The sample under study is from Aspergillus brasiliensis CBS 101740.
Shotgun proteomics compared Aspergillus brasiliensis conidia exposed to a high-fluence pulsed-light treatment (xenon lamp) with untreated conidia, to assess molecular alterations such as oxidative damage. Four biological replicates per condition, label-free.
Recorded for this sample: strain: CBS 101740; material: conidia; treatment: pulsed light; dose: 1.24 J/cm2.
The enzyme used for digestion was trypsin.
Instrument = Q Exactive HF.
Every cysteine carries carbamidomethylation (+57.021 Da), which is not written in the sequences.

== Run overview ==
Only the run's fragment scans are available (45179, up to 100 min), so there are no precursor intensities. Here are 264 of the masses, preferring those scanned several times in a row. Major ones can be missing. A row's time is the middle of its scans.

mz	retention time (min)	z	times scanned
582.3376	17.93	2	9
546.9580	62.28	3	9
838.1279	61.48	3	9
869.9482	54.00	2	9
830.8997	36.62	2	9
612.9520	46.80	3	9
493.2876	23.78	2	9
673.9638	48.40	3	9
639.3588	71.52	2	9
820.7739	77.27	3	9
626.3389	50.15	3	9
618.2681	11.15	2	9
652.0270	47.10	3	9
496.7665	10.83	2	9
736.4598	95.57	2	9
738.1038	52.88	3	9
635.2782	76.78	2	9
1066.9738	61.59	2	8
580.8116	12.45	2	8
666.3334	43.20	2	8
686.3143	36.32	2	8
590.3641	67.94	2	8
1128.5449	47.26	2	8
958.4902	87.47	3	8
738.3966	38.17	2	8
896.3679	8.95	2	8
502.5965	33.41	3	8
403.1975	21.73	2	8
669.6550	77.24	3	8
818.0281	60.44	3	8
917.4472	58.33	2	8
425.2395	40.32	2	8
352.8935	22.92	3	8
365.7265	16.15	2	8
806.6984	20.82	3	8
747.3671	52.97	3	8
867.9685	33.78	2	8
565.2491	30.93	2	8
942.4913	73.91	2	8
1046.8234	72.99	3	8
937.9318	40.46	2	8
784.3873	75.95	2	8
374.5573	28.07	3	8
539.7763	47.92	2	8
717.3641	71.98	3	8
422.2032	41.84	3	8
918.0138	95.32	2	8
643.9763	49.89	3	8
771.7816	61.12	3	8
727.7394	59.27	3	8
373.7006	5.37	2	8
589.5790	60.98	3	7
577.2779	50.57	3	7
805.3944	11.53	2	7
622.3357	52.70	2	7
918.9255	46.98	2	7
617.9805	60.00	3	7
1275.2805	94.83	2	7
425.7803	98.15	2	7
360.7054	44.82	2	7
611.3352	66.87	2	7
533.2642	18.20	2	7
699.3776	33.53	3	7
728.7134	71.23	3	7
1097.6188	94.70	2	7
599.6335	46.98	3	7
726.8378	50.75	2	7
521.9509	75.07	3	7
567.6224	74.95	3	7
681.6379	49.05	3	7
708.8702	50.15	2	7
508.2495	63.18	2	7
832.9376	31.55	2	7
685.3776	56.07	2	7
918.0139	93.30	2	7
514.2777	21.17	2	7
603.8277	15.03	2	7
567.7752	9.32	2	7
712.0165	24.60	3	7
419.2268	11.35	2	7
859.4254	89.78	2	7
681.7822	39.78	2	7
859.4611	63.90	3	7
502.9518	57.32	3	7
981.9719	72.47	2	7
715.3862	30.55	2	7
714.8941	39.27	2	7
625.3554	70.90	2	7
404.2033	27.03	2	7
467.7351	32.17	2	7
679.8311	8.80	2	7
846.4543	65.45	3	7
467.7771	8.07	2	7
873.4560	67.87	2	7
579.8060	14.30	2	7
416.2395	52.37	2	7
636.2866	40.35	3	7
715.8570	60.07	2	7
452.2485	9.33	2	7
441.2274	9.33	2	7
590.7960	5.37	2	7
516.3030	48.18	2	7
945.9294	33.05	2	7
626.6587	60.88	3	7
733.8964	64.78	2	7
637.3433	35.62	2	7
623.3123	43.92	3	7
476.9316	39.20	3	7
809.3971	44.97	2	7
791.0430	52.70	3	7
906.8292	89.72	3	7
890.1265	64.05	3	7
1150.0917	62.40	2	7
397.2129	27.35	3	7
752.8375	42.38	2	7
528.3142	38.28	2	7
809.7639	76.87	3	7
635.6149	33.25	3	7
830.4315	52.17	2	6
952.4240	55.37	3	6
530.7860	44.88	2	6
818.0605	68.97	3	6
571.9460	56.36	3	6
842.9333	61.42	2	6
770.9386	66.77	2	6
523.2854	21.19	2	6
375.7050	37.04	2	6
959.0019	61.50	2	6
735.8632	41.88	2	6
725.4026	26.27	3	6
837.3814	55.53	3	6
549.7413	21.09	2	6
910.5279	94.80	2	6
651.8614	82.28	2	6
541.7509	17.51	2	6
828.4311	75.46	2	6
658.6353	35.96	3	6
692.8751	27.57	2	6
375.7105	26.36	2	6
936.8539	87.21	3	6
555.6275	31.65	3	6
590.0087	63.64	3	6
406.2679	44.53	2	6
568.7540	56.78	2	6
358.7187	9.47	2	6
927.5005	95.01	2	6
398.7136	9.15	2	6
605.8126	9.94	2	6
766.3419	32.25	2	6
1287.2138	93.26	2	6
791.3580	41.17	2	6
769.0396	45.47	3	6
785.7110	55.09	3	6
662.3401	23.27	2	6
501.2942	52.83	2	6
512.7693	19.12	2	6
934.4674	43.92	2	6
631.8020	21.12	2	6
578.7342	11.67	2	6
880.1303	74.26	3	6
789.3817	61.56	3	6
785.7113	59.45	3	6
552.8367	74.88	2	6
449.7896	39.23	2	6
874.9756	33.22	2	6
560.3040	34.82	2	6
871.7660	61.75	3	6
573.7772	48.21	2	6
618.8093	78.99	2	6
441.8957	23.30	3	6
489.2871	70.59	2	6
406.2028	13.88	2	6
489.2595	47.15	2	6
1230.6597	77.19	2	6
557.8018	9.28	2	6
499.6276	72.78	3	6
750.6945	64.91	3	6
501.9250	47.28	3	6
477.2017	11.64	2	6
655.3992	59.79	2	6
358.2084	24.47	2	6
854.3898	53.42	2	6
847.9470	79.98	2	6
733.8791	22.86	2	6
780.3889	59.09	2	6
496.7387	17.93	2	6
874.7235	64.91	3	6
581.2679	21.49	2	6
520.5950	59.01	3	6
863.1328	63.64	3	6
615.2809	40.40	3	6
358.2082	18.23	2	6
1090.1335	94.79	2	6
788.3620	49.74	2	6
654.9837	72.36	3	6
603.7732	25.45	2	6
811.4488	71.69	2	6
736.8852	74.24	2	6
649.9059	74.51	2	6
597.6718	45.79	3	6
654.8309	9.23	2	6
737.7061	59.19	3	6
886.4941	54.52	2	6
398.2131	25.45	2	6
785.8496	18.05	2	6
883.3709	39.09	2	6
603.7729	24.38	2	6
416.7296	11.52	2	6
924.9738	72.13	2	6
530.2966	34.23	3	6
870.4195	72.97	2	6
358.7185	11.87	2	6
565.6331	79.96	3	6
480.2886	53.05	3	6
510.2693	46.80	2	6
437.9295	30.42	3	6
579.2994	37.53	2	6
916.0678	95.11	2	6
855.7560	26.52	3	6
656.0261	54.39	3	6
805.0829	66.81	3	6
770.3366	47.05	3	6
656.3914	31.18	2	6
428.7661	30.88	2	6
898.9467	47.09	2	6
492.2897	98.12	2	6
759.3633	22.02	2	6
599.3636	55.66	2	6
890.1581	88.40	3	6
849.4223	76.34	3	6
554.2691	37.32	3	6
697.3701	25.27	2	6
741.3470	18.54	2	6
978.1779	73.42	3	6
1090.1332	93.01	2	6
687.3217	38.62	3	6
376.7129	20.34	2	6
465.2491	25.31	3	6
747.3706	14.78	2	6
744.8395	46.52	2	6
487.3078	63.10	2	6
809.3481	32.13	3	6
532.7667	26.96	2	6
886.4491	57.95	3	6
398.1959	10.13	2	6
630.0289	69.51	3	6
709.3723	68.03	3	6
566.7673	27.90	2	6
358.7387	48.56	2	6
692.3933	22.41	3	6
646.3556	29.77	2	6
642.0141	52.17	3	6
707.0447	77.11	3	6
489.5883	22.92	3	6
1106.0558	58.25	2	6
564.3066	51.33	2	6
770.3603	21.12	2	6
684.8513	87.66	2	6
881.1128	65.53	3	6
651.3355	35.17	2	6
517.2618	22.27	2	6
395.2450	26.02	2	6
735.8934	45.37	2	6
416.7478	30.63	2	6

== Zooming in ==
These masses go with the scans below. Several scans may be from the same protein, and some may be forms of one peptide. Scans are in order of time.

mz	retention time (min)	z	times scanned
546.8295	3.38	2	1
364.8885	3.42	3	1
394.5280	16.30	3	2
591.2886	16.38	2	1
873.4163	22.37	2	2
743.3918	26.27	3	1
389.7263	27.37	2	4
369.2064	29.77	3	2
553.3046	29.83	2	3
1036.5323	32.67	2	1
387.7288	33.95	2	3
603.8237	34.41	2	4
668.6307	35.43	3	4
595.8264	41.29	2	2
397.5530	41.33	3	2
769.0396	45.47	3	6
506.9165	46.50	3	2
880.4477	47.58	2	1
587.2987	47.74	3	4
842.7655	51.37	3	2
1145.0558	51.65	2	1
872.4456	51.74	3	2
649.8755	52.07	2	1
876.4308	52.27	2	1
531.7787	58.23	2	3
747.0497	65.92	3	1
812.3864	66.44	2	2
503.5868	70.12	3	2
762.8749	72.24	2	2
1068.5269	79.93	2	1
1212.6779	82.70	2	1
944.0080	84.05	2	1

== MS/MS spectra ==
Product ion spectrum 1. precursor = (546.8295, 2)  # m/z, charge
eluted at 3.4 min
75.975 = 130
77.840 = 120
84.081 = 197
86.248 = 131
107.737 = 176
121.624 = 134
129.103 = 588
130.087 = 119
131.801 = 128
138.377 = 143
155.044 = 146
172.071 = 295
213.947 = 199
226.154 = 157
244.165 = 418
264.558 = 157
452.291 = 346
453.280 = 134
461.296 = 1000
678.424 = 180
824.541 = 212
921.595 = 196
Possible sequences:
1. GNPPNKLKPK (0.90)
Explained peaks:
  84.08 K-NH3 immonium
  129.10 y1-H2O
  130.09 y1-NH3
  155.04 b2-NH3
  172.07 b2
  226.15 y2-H2O
  244.17 y2
  453.28 internal-PNKL
  461.30 y8 2+
  678.42 internal-PPNKLK
  824.54 y7
  921.60 y8

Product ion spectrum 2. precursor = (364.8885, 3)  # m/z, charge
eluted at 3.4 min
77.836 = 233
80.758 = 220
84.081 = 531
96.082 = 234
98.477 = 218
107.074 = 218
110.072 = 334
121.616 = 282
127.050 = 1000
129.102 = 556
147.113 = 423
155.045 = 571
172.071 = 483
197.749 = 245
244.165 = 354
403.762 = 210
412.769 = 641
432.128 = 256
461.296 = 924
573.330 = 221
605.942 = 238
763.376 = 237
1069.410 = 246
Same neutral mass as scan 1, in a different charge state and at about the same time. Recurring here: that scan's b2, y2 and y8 2+.
Possible sequences:
1. GNPPNKLKPK (0.90)
Explained peaks:
  84.08 K-NH3 immonium
  129.10 y1-H2O
  147.11 y1
  155.05 b2-NH3
  172.07 b2
  244.17 y2
  412.77 y7 2+
  461.30 y8 2+

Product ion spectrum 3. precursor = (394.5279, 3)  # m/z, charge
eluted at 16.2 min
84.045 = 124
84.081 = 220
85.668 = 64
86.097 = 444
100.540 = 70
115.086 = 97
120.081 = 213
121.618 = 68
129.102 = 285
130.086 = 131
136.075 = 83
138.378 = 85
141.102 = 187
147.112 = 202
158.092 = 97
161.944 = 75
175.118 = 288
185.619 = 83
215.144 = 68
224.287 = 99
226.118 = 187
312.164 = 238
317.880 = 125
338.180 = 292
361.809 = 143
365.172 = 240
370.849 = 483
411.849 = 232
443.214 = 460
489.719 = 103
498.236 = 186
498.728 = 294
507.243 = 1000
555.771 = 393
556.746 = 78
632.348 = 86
Possible sequences:
1. APQFDREYR (0.99)
Explained peaks:
  84.05 E-H2O immonium
  120.08 F immonium
  136.08 Y immonium
  141.10 a2
  158.09 y1-NH3
  175.12 y1
  226.12 internal-PQ
  312.16 y4 2+
  338.18 y2
  370.85 y8 3+
  443.21 y6 2+
  498.24 y7-H2O 2+
  498.73 y7-NH3 2+
  507.24 y7 2+
  555.77 y8 2+

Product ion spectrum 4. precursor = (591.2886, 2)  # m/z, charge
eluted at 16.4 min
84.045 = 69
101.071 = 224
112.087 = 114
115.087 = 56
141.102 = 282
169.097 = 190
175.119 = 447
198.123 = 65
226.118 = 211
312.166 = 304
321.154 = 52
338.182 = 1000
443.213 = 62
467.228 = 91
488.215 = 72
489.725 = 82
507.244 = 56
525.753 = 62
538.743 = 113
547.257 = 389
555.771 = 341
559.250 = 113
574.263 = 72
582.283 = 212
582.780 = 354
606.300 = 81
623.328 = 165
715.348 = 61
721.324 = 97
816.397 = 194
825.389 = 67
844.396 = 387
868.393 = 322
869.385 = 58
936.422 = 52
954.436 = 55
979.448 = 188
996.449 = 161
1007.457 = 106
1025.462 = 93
The same neutral mass as scan 3, at another charge and at about the same time. Shared peaks include scan 3's y1, y2, y4 2+, y6 2+, y7 2+ and y8 2+.
Possible sequences:
1. APQFDREYR (0.99)
Explained peaks:
  84.05 E-H2O immonium
  101.07 Q immonium
  112.09 R-NH3 immonium
  141.10 a2
  169.10 b2
  175.12 y1
  198.12 internal-PQ-CO
  226.12 internal-PQ
  312.17 y4 2+
  321.15 y2-NH3
  338.18 y2
  443.21 y6 2+
  467.23 y3
  488.22 internal-PQFD
  507.24 y7 2+
  547.26 y8-NH3 2+
  555.77 y8 2+
  559.25 b5
  582.28 precursor-H2O 2+
  582.78 precursor-NH3 2+
  606.30 y4-NH3
  623.33 y4
  715.35 b6
  721.32 y5-NH3
  816.40 a7
  844.40 b7
  868.39 y6-NH3
  996.45 y7-NH3
  1007.46 b8

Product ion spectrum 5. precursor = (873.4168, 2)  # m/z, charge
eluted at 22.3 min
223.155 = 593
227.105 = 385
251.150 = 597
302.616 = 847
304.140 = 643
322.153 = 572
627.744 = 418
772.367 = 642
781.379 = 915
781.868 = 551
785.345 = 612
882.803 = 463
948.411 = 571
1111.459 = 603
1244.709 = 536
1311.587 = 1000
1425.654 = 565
Possible sequences:
1. SPHLSLYYHDNSNAK (0.90)
Explained peaks:
  223.16 internal-HL-CO
  251.15 internal-HL
  304.14 b3-H2O
  322.15 b3
  772.37 y13-H2O 2+
  781.38 y13 2+
  785.35 y7
  948.41 y8
  1111.46 y9
  1311.59 y11

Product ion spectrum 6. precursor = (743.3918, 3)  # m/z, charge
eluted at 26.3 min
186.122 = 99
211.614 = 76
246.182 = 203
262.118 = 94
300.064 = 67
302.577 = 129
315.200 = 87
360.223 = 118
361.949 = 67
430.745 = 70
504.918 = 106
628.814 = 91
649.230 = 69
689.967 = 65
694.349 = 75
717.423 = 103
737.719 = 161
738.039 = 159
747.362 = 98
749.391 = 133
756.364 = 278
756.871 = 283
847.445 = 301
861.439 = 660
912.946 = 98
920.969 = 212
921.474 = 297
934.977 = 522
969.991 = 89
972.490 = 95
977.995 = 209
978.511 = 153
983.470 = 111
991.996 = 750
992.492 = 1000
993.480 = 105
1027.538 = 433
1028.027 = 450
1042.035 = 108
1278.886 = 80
Possible sequences:
1. RGHVYTEEQRPGTPLFNVK (0.90)
Explained peaks:
  246.18 y2
  262.12 internal-FN
  360.22 y3
  628.81 b10 2+
  717.42 y6
  737.72 precursor-NH3 3+
  747.36 b13-H2O 2+
  749.39 y13-NH3 2+
  756.36 b13 2+
  756.87 b13 2+ M+1
  861.44 b15 2+
  934.98 b16 2+
  983.47 b17-NH3 2+
  992.00 b17 2+
  992.49 b17 2+ M+1
  1027.54 y18-H2O 2+
  1028.03 y18-NH3 2+

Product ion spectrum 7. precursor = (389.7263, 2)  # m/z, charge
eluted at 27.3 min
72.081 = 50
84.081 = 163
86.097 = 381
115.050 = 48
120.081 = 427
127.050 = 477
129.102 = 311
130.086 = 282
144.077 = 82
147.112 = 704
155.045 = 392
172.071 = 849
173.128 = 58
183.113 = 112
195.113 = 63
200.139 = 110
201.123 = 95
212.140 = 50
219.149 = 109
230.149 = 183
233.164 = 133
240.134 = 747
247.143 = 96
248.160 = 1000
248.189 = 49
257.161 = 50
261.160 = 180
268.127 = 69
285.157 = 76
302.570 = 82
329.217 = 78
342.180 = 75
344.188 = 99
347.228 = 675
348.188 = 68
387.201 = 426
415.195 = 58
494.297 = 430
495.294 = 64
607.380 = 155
Possible sequences:
1. GNLFVTK (0.99)
Explained peaks:
  72.08 V immonium
  84.08 K-NH3 immonium
  86.10 L/I immonium
  120.08 F immonium
  129.10 y1-H2O
  130.09 y1-NH3
  144.08 a2
  147.11 y1
  155.05 b2-NH3
  172.07 b2
  173.13 internal-VT-CO
  183.11 internal-VT-H2O
  201.12 internal-VT
  219.15 internal-FV-CO
  230.15 y2-H2O
  233.16 internal-LF-CO
  247.14 internal-FV
  248.16 y2
  257.16 a3
  261.16 internal-LF
  268.13 b3-NH3
  285.16 b3
  329.22 y3-H2O
  347.23 y3
  415.20 b4-NH3
  494.30 y4
  607.38 y5

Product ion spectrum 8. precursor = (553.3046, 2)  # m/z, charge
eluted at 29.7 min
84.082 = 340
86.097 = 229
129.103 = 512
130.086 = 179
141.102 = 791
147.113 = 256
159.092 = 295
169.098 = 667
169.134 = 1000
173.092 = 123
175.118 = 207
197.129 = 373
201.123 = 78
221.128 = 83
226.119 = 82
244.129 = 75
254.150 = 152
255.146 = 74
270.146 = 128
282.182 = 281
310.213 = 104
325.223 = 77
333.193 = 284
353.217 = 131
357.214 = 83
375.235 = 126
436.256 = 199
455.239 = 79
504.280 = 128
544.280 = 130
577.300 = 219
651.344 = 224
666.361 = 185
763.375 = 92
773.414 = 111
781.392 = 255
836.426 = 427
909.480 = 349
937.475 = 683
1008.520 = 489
Possible sequences:
1. PVKDYGIWK (0.99)
Explained peaks:
  84.08 K-NH3 immonium
  86.10 L/I immonium
  129.10 y1-H2O
  130.09 y1-NH3
  147.11 y1
  159.09 W immonium
  169.13 a2
  197.13 b2
  325.22 b3
  333.19 y2
  455.24 y7 2+
  666.36 y5
  763.38 y6-H2O
  773.41 b7
  781.39 y6
  909.48 y7

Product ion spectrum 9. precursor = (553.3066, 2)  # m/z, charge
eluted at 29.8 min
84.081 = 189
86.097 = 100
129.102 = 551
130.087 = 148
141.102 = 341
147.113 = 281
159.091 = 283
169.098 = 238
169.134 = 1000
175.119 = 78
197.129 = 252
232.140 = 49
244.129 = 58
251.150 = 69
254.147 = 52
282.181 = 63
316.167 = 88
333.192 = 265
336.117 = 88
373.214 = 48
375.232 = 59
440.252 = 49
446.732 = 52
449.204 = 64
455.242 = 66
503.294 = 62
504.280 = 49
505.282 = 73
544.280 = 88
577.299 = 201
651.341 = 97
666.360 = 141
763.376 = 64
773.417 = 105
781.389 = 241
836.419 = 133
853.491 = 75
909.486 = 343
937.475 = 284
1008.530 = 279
The same precursor as scan 8 and at about the same time. Recurring here: scan 8's b2, b7, y1, y2, y5, y6, y7 and y7 2+.
Possible sequences:
1. PVKDYGIWK (0.99)
Explained peaks:
  84.08 K-NH3 immonium
  86.10 L/I immonium
  129.10 y1-H2O
  130.09 y1-NH3
  147.11 y1
  159.09 W immonium
  169.13 a2
  197.13 b2
  244.13 internal-KD
  316.17 y2-NH3
  333.19 y2
  336.12 internal-DYG
  440.25 b4
  446.73 y7-NH3 2+
  449.20 internal-DYGI
  455.24 y7 2+
  503.29 y4
  666.36 y5
  763.38 y6-H2O
  773.42 b7
  781.39 y6
  909.49 y7

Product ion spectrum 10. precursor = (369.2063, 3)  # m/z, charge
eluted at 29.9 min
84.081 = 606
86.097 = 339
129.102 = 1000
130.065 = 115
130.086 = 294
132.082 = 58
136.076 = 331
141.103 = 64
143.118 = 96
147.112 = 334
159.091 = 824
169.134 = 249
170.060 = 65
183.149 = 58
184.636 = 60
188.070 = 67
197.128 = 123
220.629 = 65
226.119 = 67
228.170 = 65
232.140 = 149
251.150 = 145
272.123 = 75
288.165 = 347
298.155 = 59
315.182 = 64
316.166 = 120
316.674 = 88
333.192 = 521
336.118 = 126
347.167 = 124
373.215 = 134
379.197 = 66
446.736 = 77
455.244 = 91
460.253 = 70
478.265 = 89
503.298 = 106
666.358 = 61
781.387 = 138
Same neutral mass as scan 9, in a different charge state and at about the same time. The peaks in common include that scan's b2, y1, y2, y4, y5, y6 and y7 2+.
Possible sequences:
1. PVKDYGIWK (0.99)
Explained peaks:
  84.08 K-NH3 immonium
  86.10 L/I immonium
  129.10 y1-H2O
  130.09 y1-NH3
  136.08 Y immonium
  147.11 y1
  159.09 W immonium
  169.13 a2
  197.13 b2
  220.63 b4 2+
  228.17 internal-VK
  315.18 y2-H2O
  316.17 y2-NH3
  333.19 y2
  336.12 internal-DYG
  446.74 y7-NH3 2+
  455.24 y7 2+
  503.30 y4
  666.36 y5
  781.39 y6

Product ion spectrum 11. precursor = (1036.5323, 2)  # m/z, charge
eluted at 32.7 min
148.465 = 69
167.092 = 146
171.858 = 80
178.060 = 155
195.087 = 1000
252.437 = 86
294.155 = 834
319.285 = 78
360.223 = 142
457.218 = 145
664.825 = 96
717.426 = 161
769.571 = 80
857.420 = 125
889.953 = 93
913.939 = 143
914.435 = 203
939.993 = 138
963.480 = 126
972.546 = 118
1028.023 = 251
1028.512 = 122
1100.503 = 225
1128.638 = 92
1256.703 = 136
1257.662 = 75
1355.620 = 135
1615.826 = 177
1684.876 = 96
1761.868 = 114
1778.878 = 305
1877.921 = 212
Against scan 6, the neutral mass is about 156.10 Da lighter. Recurring here: that scan's y3 and y6. Moved by the same mass, divided by the ion's charge: that scan's b17 2+ to 913.94 (b16 2+ here).
Possible sequences:
1. GHVYTEEQRPGTPLFNVK (0.99)
Explained peaks:
  167.09 a2
  195.09 b2
  294.16 b3
  360.22 y3
  457.22 b4
  717.43 y6
  889.95 y15 2+
  913.94 b16 2+
  914.44 b16 2+ M+1
  963.48 b17 2+
  972.55 y9
  1028.02 precursor-NH3 2+
  1100.50 b9
  1128.64 y10
  1256.70 y11
  1355.62 b12
  1615.83 y14
  1761.87 y15-NH3
  1778.88 y15

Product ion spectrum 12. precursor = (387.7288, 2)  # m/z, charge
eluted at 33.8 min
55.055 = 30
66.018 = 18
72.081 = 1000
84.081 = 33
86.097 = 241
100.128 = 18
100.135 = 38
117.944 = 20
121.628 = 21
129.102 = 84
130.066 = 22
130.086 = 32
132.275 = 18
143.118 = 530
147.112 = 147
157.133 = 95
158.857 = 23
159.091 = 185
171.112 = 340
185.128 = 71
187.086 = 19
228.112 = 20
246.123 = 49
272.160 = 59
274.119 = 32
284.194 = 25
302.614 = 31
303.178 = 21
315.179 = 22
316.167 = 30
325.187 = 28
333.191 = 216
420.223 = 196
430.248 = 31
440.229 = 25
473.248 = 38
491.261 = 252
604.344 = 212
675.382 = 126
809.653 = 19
Possible sequences:
1. VALASWK (0.99)
Explained peaks:
  72.08 V immonium
  84.08 K-NH3 immonium
  86.10 L/I immonium
  129.10 y1-H2O
  130.09 y1-NH3
  143.12 a2
  147.11 y1
  157.13 internal-AL-CO
  159.09 W immonium
  171.11 b2
  185.13 internal-AL
  246.12 internal-SW-CO
  272.16 internal-LAS
  274.12 internal-SW
  284.19 b3
  315.18 y2-H2O
  316.17 y2-NH3
  333.19 y2
  420.22 y3
  473.25 y4-H2O
  491.26 y4
  604.34 y5
  675.38 y6

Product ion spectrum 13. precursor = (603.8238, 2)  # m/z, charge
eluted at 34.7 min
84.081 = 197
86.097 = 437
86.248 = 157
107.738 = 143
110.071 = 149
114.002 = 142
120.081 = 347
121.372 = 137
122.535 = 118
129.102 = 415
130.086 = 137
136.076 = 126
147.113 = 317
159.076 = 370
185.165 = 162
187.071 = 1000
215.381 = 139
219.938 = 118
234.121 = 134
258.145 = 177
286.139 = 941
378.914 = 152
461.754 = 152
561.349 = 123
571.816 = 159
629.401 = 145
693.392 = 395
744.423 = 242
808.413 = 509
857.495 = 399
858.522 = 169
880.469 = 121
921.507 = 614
Possible sequences:
1. DAVLDSLAM(+15.99)KK (0.99)
Explained peaks:
  84.08 K-NH3 immonium
  86.10 L/I immonium
  129.10 y1-H2O
  130.09 y1-NH3
  147.11 y1
  159.08 a2
  187.07 b2
  258.15 a3
  286.14 b3
  693.39 y6
  744.42 y7-CH4SO
  808.41 y7
  921.51 y8

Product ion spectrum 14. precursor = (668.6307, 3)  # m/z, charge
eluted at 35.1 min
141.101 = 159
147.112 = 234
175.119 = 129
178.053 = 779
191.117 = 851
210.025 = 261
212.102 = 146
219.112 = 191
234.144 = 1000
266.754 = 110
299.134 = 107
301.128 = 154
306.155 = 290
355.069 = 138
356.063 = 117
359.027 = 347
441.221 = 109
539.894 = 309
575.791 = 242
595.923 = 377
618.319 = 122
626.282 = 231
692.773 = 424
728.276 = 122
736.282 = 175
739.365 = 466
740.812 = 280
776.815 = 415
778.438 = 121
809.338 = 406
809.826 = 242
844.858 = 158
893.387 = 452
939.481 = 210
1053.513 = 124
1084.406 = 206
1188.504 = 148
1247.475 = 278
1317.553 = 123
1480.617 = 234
Possible sequences:
1. AFPAHYEFEDRYEDSK (0.99)
Explained peaks:
  147.11 y1
  191.12 a2
  219.11 b2
  234.14 y2
  306.16 internal-PAH
  595.92 y14 3+
  740.81 y11 2+
  809.34 y12 2+
  844.86 y13 2+
  893.39 y14 2+
  1188.50 y9
  1317.55 y10
  1480.62 y11

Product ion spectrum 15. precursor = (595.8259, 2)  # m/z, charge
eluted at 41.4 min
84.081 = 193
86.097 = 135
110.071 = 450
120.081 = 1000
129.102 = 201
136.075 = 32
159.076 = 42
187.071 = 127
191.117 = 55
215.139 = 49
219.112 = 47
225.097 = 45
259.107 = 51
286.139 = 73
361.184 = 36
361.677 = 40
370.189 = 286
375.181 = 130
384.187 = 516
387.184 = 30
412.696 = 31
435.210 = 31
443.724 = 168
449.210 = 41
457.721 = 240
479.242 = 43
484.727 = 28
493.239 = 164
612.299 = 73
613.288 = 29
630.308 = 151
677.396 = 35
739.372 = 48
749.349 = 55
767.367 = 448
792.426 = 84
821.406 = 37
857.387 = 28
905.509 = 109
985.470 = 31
Against scan 13, the neutral mass is about 16.00 Da lighter. Recurring here: scan 13's b2 and b3. Moved by the same mass: that scan's y6 to 677.40, y7 to 792.43, y8 to 905.51.
Possible sequences:
1. DAVLDSLAMKK (0.90)
Explained peaks:
  84.08 K-NH3 immonium
  86.10 L/I immonium
  129.10 y1-H2O
  159.08 a2
  187.07 b2
  286.14 b3
  677.40 y6
  792.43 y7
  905.51 y8

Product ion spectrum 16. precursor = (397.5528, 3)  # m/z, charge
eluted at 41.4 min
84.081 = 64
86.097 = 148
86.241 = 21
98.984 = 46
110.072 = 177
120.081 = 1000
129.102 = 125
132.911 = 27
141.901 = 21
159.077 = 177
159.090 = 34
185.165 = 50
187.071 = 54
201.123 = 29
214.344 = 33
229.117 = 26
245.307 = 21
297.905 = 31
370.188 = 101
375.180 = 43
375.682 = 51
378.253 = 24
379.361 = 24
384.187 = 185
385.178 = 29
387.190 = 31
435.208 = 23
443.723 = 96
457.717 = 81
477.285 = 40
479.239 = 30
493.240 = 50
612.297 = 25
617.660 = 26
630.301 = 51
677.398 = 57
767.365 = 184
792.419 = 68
The same neutral mass as scan 15, at another charge and at about the same time. Recurring here: scan 15's b2, y6 and y7.
Possible sequences:
1. DAVLDSLAMKK (0.90)
Explained peaks:
  84.08 K-NH3 immonium
  86.10 L/I immonium
  129.10 y1-H2O
  159.08 a2
  187.07 b2
  477.29 y4
  677.40 y6
  792.42 y7

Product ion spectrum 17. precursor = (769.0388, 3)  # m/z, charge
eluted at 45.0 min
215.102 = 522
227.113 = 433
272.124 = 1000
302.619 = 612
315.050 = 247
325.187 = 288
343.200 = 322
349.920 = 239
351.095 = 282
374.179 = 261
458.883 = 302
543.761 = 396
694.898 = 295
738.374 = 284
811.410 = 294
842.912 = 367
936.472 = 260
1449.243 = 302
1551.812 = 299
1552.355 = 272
Possible sequences:
1. VDGVSYGAQQGAM(+15.99)EGRPIVFAH (0.60)
Explained peaks:
  215.10 b2
  227.11 y2
  272.12 b3
  374.18 y3
  842.91 y16 2+

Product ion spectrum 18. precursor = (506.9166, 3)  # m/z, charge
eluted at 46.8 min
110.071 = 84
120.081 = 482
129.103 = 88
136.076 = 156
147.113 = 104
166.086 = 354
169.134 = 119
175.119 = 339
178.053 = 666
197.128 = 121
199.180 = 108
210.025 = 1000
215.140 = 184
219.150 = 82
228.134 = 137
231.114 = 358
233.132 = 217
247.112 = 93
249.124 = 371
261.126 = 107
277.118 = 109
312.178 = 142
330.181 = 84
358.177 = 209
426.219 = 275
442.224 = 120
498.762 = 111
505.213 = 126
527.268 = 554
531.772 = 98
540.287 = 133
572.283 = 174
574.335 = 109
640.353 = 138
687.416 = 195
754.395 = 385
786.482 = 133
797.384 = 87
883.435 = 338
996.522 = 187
Possible sequences:
1. EFVM(+15.99)LENLTNHR (0.99)
Explained peaks:
  110.07 H immonium
  120.08 F immonium
  175.12 y1
  197.13 internal-LT-H2O
  215.14 internal-LT
  228.13 internal-NL
  233.13 internal-M(+15.99)L-CO
  247.11 internal-VM(+15.99)
  249.12 a2
  261.13 internal-M(+15.99)L
  277.12 b2
  312.18 y2
  358.18 b3-H2O
  426.22 y3
  442.22 y7 2+
  498.76 y8 2+
  505.21 b4-H2O
  527.27 y4
  540.29 y9-CH4SO 2+
  572.28 y9 2+
  640.35 y5
  754.40 y6
  883.44 y7
  996.52 y8

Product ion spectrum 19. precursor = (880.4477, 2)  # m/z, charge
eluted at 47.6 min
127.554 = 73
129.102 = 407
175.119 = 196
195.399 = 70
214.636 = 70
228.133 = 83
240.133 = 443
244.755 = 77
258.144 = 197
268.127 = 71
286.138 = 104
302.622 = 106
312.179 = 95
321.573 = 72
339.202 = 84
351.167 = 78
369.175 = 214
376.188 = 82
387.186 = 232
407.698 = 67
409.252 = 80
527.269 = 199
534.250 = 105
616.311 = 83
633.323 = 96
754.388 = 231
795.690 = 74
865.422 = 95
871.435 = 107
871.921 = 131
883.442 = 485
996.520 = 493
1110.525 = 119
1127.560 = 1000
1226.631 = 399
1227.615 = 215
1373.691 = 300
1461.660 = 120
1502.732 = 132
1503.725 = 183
Compared with scan 18, the neutral mass is about 241.15 Da heavier. The peaks in common include scan 18's y1, y2, y4, y6, y7 and y8.
Possible sequences:
1. EKEFVMLENLTNHR (0.99)
Explained peaks:
  175.12 y1
  228.13 internal-NL
  240.13 b2-H2O
  258.14 b2
  312.18 y2
  369.18 b3-H2O
  376.19 internal-EFV
  387.19 b3
  527.27 y4
  534.25 b4
  633.32 b5
  754.39 y6
  865.42 y7-H2O
  871.44 precursor-H2O 2+
  871.92 precursor-NH3 2+
  883.44 y7
  996.52 y8
  1110.53 y9-NH3
  1127.56 y9
  1226.63 y10
  1373.69 y11
  1502.73 y12
  1503.73 y12 M+1

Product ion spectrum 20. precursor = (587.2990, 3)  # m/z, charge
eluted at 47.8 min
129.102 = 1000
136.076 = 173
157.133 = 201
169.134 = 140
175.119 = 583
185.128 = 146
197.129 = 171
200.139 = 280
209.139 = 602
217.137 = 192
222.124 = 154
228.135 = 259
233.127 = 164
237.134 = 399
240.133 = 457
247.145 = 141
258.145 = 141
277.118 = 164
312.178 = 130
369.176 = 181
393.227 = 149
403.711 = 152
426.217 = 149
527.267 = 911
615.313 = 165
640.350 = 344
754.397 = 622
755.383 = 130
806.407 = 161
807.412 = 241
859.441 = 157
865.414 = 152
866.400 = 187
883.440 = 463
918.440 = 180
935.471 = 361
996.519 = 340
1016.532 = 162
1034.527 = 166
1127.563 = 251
The same neutral mass as scan 19, in a different charge state and at about the same time. The peaks in common include that scan's b2, y1, y2, y4, y6, y7, y8 and y9.
Possible sequences:
1. EKEFVMLENLTNHR (0.99)
Explained peaks:
  175.12 y1
  200.14 internal-NL-CO
  228.14 internal-NL
  240.13 b2-H2O
  247.15 internal-FV
  258.15 b2
  277.12 internal-EF
  312.18 y2
  369.18 b3-H2O
  426.22 y3
  527.27 y4
  615.31 b5-H2O
  640.35 y5
  754.40 y6
  807.41 y13-NH3 2+
  859.44 b7-H2O
  865.41 y7-H2O
  866.40 y7-NH3
  883.44 y7
  996.52 y8
  1127.56 y9

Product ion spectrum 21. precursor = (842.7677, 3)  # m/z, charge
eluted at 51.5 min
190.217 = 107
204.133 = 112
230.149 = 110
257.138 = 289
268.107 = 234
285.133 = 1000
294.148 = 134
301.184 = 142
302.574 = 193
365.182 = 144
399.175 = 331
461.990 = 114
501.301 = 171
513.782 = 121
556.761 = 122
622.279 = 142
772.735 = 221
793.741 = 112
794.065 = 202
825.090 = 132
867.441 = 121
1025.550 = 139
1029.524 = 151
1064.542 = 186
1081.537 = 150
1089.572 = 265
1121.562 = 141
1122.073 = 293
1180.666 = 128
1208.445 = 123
Possible sequences:
1. FHNAAGQVQELPRDAVLDSLAM(+15.99)K (0.60)
Explained peaks:
  230.15 y2-CH4SO
  257.14 a2
  285.13 b2
  294.15 y2
  301.18 y3-CH4SO
  365.18 y3
  399.18 b3
  501.30 y5-CH4SO
  793.74 y22 3+
  867.44 b16 2+
  1064.54 y20 2+
  1081.54 b20 2+
  1089.57 y21-CH4SO 2+
  1121.56 y21 2+
  1122.07 y21 2+ M+1

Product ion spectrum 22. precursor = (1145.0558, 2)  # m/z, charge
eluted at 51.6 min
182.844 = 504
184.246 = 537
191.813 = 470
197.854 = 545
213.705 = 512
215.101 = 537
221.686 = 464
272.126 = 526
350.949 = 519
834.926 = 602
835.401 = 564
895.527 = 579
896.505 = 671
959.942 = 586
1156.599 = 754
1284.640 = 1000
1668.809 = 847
Possible sequences:
1. VDGVSYGAQQGAMEGRPIVFAH (0.90)
Explained peaks:
  215.10 b2
  272.13 b3
  834.93 y16 2+
  896.51 y8
  959.94 y18 2+
  1156.60 y10
  1284.64 y12
  1668.81 y16

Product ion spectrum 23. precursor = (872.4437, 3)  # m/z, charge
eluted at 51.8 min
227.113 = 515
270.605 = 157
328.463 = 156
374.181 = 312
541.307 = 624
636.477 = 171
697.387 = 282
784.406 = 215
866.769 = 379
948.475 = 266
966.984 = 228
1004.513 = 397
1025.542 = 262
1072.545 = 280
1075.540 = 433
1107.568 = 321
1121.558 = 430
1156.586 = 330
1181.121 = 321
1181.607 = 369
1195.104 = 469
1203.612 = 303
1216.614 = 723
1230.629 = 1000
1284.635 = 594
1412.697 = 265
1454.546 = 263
Relative to scan 22, this peptide measures about 326.21 Da heavier. Recurring here: that scan's y10 and y12. Shifted by that mass: that scan's b2 to 541.31 (b5 here).
Possible sequences:
1. GLRVDGVSYGAQQGAMEGRPIVFAH (0.99)
Explained peaks:
  227.11 y2
  374.18 y3
  541.31 b5
  697.39 b7
  866.77 precursor-NH3 3+
  966.98 b19 2+
  1004.51 b10
  1025.54 y9
  1075.54 b11
  1121.56 b22 2+
  1156.59 y10
  1195.10 b23 2+
  1203.61 b12
  1230.63 b24 2+
  1284.64 y12
  1412.70 y13

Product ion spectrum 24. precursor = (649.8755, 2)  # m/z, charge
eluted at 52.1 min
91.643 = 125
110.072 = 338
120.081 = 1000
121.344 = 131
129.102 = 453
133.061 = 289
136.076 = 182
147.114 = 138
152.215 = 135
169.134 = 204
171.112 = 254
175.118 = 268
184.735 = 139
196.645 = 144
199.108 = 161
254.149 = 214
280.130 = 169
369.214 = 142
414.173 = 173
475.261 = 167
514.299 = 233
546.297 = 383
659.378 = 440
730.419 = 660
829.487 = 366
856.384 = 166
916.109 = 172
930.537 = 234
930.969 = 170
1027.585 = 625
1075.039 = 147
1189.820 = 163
Possible sequences:
1. ASLPTVALAASAAR (0.99)
Explained peaks:
  171.11 internal-VA
  175.12 y1
  199.11 internal-PT
  254.15 b3-H2O
  369.21 b4
  475.26 y5
  514.30 y11 2+
  546.30 y6
  659.38 y7
  730.42 y8
  829.49 y9
  930.54 y10
  1027.59 y11

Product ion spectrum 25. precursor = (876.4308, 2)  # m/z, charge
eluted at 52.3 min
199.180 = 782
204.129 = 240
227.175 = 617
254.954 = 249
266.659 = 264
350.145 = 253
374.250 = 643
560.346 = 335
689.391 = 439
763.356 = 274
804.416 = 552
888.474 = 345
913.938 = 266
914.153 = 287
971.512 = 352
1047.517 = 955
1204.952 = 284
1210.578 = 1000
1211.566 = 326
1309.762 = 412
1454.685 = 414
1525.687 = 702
Possible sequences:
1. LLADEYGWDVTDARK (0.90)
Explained peaks:
  199.18 a2
  227.18 b2
  374.25 y3
  689.39 y6
  804.42 y7
  1047.52 y9
  1210.58 y10
  1525.69 y13

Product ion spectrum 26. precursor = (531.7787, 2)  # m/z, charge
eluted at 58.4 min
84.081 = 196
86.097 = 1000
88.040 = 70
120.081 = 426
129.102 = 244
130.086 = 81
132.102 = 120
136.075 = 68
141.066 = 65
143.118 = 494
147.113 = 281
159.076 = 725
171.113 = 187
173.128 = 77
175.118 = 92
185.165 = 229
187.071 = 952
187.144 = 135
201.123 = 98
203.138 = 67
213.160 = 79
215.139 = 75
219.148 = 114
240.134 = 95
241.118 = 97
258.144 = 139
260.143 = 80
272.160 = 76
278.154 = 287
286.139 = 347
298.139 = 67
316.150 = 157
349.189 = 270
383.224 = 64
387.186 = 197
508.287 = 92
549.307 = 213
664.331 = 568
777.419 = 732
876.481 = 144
Relative to scan 16, this peptide measures about 128.09 Da lighter. The peaks in common include that scan's b2. Shifted by that mass: scan 16's y4 to 349.19 (y3 here), y6 to 549.31 (y5 here), y7 to 664.33 (y6 here).
Possible sequences:
1. DAVLDSLAMK (0.99)
Explained peaks:
  84.08 K-NH3 immonium
  86.10 L/I immonium
  88.04 a1
  129.10 y1-H2O
  130.09 y1-NH3
  143.12 internal-AV-CO
  147.11 y1
  159.08 a2
  171.11 internal-AV
  173.13 internal-SL-CO
  185.17 internal-VL-CO
  187.07 b2
  201.12 internal-SL
  213.16 internal-VL
  258.14 a3
  260.14 y2-H2O
  272.16 internal-SLA
  278.15 y2
  286.14 b3
  298.14 internal-LDS-H2O
  316.15 internal-LDS
  349.19 y3
  387.19 internal-DSLA
  549.31 y5
  664.33 y6
  777.42 y7
  876.48 y8

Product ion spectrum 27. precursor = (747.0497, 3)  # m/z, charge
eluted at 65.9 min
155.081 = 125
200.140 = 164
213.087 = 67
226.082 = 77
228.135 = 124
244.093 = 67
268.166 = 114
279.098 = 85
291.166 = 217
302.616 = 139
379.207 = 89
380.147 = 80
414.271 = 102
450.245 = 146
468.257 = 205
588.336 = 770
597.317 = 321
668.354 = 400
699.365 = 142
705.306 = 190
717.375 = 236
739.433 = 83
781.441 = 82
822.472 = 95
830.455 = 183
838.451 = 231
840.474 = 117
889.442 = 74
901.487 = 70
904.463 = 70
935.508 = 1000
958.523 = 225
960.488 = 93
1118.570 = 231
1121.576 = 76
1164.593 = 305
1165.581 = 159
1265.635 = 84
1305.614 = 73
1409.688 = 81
Possible sequences:
1. KATLPDLTYDYGALEPSISGK (0.90)
Explained peaks:
  200.14 b2
  291.17 y3
  380.15 internal-TYD
  414.27 b4
  588.34 y6
  699.37 y7-H2O
  705.31 internal-PDLTYD
  717.38 y7
  739.43 b7
  822.47 b8-H2O
  830.46 y8
  840.47 b8
  901.49 y9
  958.52 y10
  1118.57 b10
  1121.58 y11
  1409.69 b13

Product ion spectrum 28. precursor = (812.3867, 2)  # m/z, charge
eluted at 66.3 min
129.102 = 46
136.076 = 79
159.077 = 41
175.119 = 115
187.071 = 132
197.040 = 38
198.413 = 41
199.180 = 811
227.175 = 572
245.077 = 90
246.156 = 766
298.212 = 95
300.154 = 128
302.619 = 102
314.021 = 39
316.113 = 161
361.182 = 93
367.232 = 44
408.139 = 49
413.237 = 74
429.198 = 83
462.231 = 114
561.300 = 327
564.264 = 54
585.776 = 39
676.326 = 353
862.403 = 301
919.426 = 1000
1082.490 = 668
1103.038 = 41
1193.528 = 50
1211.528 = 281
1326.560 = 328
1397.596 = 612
Compared with scan 25, this peptide measures about 128.09 Da lighter. The peaks in common include scan 25's b2. Moved by the same mass: that scan's y3 to 246.16 (y2 here), y6 to 561.30 (y5 here), y7 to 676.33 (y6 here), y9 to 919.43 (y8 here), y10 to 1082.49 (y9 here).
Possible sequences:
1. LLADEYGWDVTDAR (0.99)
Explained peaks:
  136.08 Y immonium
  159.08 internal-AD-CO
  175.12 y1
  187.07 internal-AD
  199.18 a2
  227.18 b2
  245.08 internal-DE
  246.16 y2
  298.21 b3
  300.15 internal-LAD
  316.11 internal-ADE
  361.18 y3
  408.14 internal-DEY
  413.24 b4
  429.20 internal-LADE
  462.23 y4
  561.30 y5
  676.33 y6
  862.40 y7
  919.43 y8
  1082.49 y9
  1193.53 y10-H2O
  1211.53 y10
  1326.56 y11
  1397.60 y12

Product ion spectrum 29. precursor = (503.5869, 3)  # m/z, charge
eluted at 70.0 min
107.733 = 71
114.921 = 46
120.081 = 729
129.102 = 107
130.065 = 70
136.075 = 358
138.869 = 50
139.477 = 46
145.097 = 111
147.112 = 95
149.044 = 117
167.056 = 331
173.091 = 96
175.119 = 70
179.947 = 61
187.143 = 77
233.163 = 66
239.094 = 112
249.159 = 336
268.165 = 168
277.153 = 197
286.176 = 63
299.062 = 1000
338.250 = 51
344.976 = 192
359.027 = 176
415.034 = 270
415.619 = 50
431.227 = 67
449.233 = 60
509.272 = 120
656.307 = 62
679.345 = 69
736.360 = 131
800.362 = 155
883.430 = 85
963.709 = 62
Possible sequences:
1. ATIYLFGSM(+15.99)FNTK (0.99)
Explained peaks:
  120.08 F immonium
  129.10 y1-H2O
  136.08 Y immonium
  145.10 a2
  147.11 y1
  173.09 b2
  268.17 b3-H2O
  286.18 b3
  431.23 b4-H2O
  449.23 b4
  509.27 y4
  656.31 y5
  679.35 y6-CH4SO
  736.36 y7-CH4SO
  800.36 y7
  883.43 y8-CH4SO

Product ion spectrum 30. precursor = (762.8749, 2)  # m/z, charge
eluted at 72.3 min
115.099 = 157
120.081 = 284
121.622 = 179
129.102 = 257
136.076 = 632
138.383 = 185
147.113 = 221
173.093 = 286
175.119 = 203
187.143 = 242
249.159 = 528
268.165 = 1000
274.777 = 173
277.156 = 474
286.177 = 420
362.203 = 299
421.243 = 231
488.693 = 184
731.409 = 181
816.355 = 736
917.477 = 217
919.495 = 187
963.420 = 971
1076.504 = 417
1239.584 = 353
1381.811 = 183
Compared with scan 29, this peptide measures about 16.00 Da heavier. The peaks in common include scan 29's b2, b3 and y1. Moved by the same mass: that scan's y7 to 816.36.
Possible sequences:
1. ATIYLFGSM(+31.99)FNTK (0.85)
Explained peaks:
  120.08 F immonium
  129.10 y1-H2O
  136.08 Y immonium
  147.11 y1
  173.09 b2
  249.16 internal-IY-CO
  268.17 b3-H2O
  277.16 internal-IY
  286.18 b3
  362.20 y3
  816.36 y7
  963.42 y8
  1076.50 y9
  1239.58 y10

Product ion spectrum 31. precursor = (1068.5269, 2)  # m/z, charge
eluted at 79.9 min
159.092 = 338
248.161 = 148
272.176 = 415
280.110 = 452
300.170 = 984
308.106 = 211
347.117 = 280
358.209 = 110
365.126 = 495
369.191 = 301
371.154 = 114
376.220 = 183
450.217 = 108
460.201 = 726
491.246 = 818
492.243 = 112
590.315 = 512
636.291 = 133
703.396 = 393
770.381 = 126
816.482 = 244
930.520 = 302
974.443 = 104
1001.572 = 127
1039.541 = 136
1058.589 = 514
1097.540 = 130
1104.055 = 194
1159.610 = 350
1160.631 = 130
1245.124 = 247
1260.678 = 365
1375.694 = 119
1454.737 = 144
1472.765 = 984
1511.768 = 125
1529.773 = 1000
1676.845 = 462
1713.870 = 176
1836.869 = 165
Possible sequences:
1. IWCFGPDTTGANLLVDQTK (0.99)
Explained peaks:
  159.09 W immonium
  248.16 y2
  272.18 a2
  280.11 internal-CF-CO
  300.17 b2
  308.11 internal-CF
  347.12 internal-WC
  358.21 y3-H2O
  365.13 internal-CFG
  371.15 internal-GPDT
  376.22 y3
  460.20 b3
  491.25 y4
  590.32 y5
  703.40 y6
  816.48 y7
  930.52 y8
  1001.57 y9
  1058.59 y10
  1159.61 y11
  1260.68 y12
  1375.69 y13
  1454.74 y14-H2O
  1472.77 y14
  1511.77 y15-H2O
  1529.77 y15
  1676.85 y16
  1836.87 y17

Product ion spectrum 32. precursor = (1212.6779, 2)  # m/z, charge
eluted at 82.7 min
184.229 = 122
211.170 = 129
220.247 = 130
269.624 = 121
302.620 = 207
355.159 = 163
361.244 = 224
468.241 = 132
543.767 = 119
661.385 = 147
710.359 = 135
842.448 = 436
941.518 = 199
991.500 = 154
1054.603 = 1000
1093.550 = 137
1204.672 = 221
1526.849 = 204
Possible sequences:
1. RVVTWAD(+14.02)VLPQEIIENSVTIK (0.25)
2. R(+14.02)VVTWADVLPQEIIENSVTIK (0.15)
Localization is not certain.
Explained peaks (top candidate):
  355.16 internal-PQE
  361.24 y3
  468.24 internal-LPQE
  661.39 y6
  842.45 b7
  941.52 b8
  1054.60 b9

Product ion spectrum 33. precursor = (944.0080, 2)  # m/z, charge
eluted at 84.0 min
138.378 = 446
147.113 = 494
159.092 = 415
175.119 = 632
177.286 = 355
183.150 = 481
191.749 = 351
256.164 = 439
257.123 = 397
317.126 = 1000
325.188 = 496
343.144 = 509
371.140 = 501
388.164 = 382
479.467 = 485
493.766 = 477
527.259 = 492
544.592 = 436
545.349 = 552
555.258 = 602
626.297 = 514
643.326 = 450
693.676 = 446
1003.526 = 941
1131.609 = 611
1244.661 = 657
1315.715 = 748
Possible sequences:
1. MNAALAAIQGSGWAWLVK (0.90)
Explained peaks:
  147.11 y1
  159.09 W immonium
  256.16 internal-AAL
  257.12 internal-NAA
  317.13 b3
  371.14 b4-NH3
  388.16 b4
  493.77 y9-NH3 2+
  545.35 y4
  555.26 b6-NH3
  626.30 b7-NH3
  643.33 b7
  1003.53 y9
  1131.61 y10
  1244.66 y11
  1315.72 y12

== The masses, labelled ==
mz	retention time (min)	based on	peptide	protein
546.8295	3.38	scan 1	GNPPNKLKPK	LTD domain-containing protein (A0A1L9V2F2)
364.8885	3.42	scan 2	GNPPNKLKPK	LTD domain-containing protein (A0A1L9V2F2)
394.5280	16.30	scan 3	APQFDREYR	LTD domain-containing protein (A0A1L9V2F2)
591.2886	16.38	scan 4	APQFDREYR	LTD domain-containing protein (A0A1L9V2F2)
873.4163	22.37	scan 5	SPHLSLYYHDNSNAK	LTD domain-containing protein (A0A1L9V2F2)
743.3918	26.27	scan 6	RGHVYTEEQRPGTPLFNVK	Elongation factor 2 (A0A1L9UWY7)
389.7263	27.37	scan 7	GNLFVTK	LTD domain-containing protein (A0A1L9V2F2)
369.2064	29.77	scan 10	PVKDYGIWK	LTD domain-containing protein (A0A1L9V2F2)
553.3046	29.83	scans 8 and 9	PVKDYGIWK	LTD domain-containing protein (A0A1L9V2F2)
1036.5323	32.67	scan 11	GHVYTEEQRPGTPLFNVK	Elongation factor 2 (A0A1L9UWY7)
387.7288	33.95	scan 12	VALASWK	LTD domain-containing protein (A0A1L9V2F2)
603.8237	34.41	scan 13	DAVLDSLAM(+15.99)KK	LTD domain-containing protein (A0A1L9V2F2)
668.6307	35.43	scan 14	AFPAHYEFEDRYEDSK	LTD domain-containing protein (A0A1L9V2F2)
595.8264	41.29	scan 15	DAVLDSLAMKK	LTD domain-containing protein (A0A1L9V2F2)
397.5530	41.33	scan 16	DAVLDSLAMKK	LTD domain-containing protein (A0A1L9V2F2)
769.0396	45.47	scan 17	VDGVSYGAQQGAM(+15.99)EGRPIVFAH (uncertain)	LTD domain-containing protein (A0A1L9V2F2), if the peptide is right
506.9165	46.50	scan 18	EFVM(+15.99)LENLTNHR	LTD domain-containing protein (A0A1L9V2F2)
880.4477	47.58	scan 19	EKEFVMLENLTNHR	LTD domain-containing protein (A0A1L9V2F2)
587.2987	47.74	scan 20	EKEFVMLENLTNHR	LTD domain-containing protein (A0A1L9V2F2)
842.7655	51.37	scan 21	FHNAAGQVQELPRDAVLDSLAM(+15.99)K (uncertain)	LTD domain-containing protein (A0A1L9V2F2), if the peptide is right
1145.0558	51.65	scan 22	VDGVSYGAQQGAMEGRPIVFAH	LTD domain-containing protein (A0A1L9V2F2)
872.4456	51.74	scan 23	GLRVDGVSYGAQQGAMEGRPIVFAH	LTD domain-containing protein (A0A1L9V2F2)
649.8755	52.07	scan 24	ASLPTVALAASAAR	SWIRM domain-containing protein (A0A1L9UKW2)
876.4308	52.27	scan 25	LLADEYGWDVTDARK	Elongation factor 2 (A0A1L9UWY7)
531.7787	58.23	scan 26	DAVLDSLAMK	LTD domain-containing protein (A0A1L9V2F2)
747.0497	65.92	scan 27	KATLPDLTYDYGALEPSISGK	Superoxide dismutase (A0A1L9UH95)
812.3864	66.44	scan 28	LLADEYGWDVTDAR	Elongation factor 2 (A0A1L9UWY7)
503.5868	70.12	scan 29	ATIYLFGSM(+15.99)FNTK	LTD domain-containing protein (A0A1L9V2F2)
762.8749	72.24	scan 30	ATIYLFGSM(+31.99)FNTK	LTD domain-containing protein (A0A1L9V2F2)
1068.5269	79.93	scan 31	IWCFGPDTTGANLLVDQTK	Elongation factor 2 (A0A1L9UWY7)
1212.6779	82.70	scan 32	RVVTWAD(+14.02)VLPQEIIENSVTIK (only a guess)	LTD domain-containing protein (A0A1L9V2F2), if the peptide is right
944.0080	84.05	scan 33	MNAALAAIQGSGWAWLVK	Superoxide dismutase (A0A1L9UH95)

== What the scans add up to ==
- Scans 1, 2, 3, 4, 5, 7, 8, 9, 10, 12, 13, 14, 15, 16, 18, 19, 20, 22, 23, 26, 29 and 30: 14 peptides of LTD domain-containing protein (ASPBRDRAFT_61553, A0A1L9V2F2). These scans cover residues 2-50, 55-64, 128-134, 166-178, 272-292, 306-316 and 338-362 of its 362 residues. Scans 17, 21 and 32 may belong here too.
- Scans 6, 11, 25, 28 and 31: 5 peptides of Elongation factor 2 (ASPBRDRAFT_400991, A0A1L9UWY7). These scans cover residues 607-640 and 740-758 of its 832 residues.
- Scans 27 and 33: 2 peptides of Superoxide dismutase (ASPBRDRAFT_43960, A0A1L9UH95). These scans cover residues 36-56 and 149-166 of its 231 residues.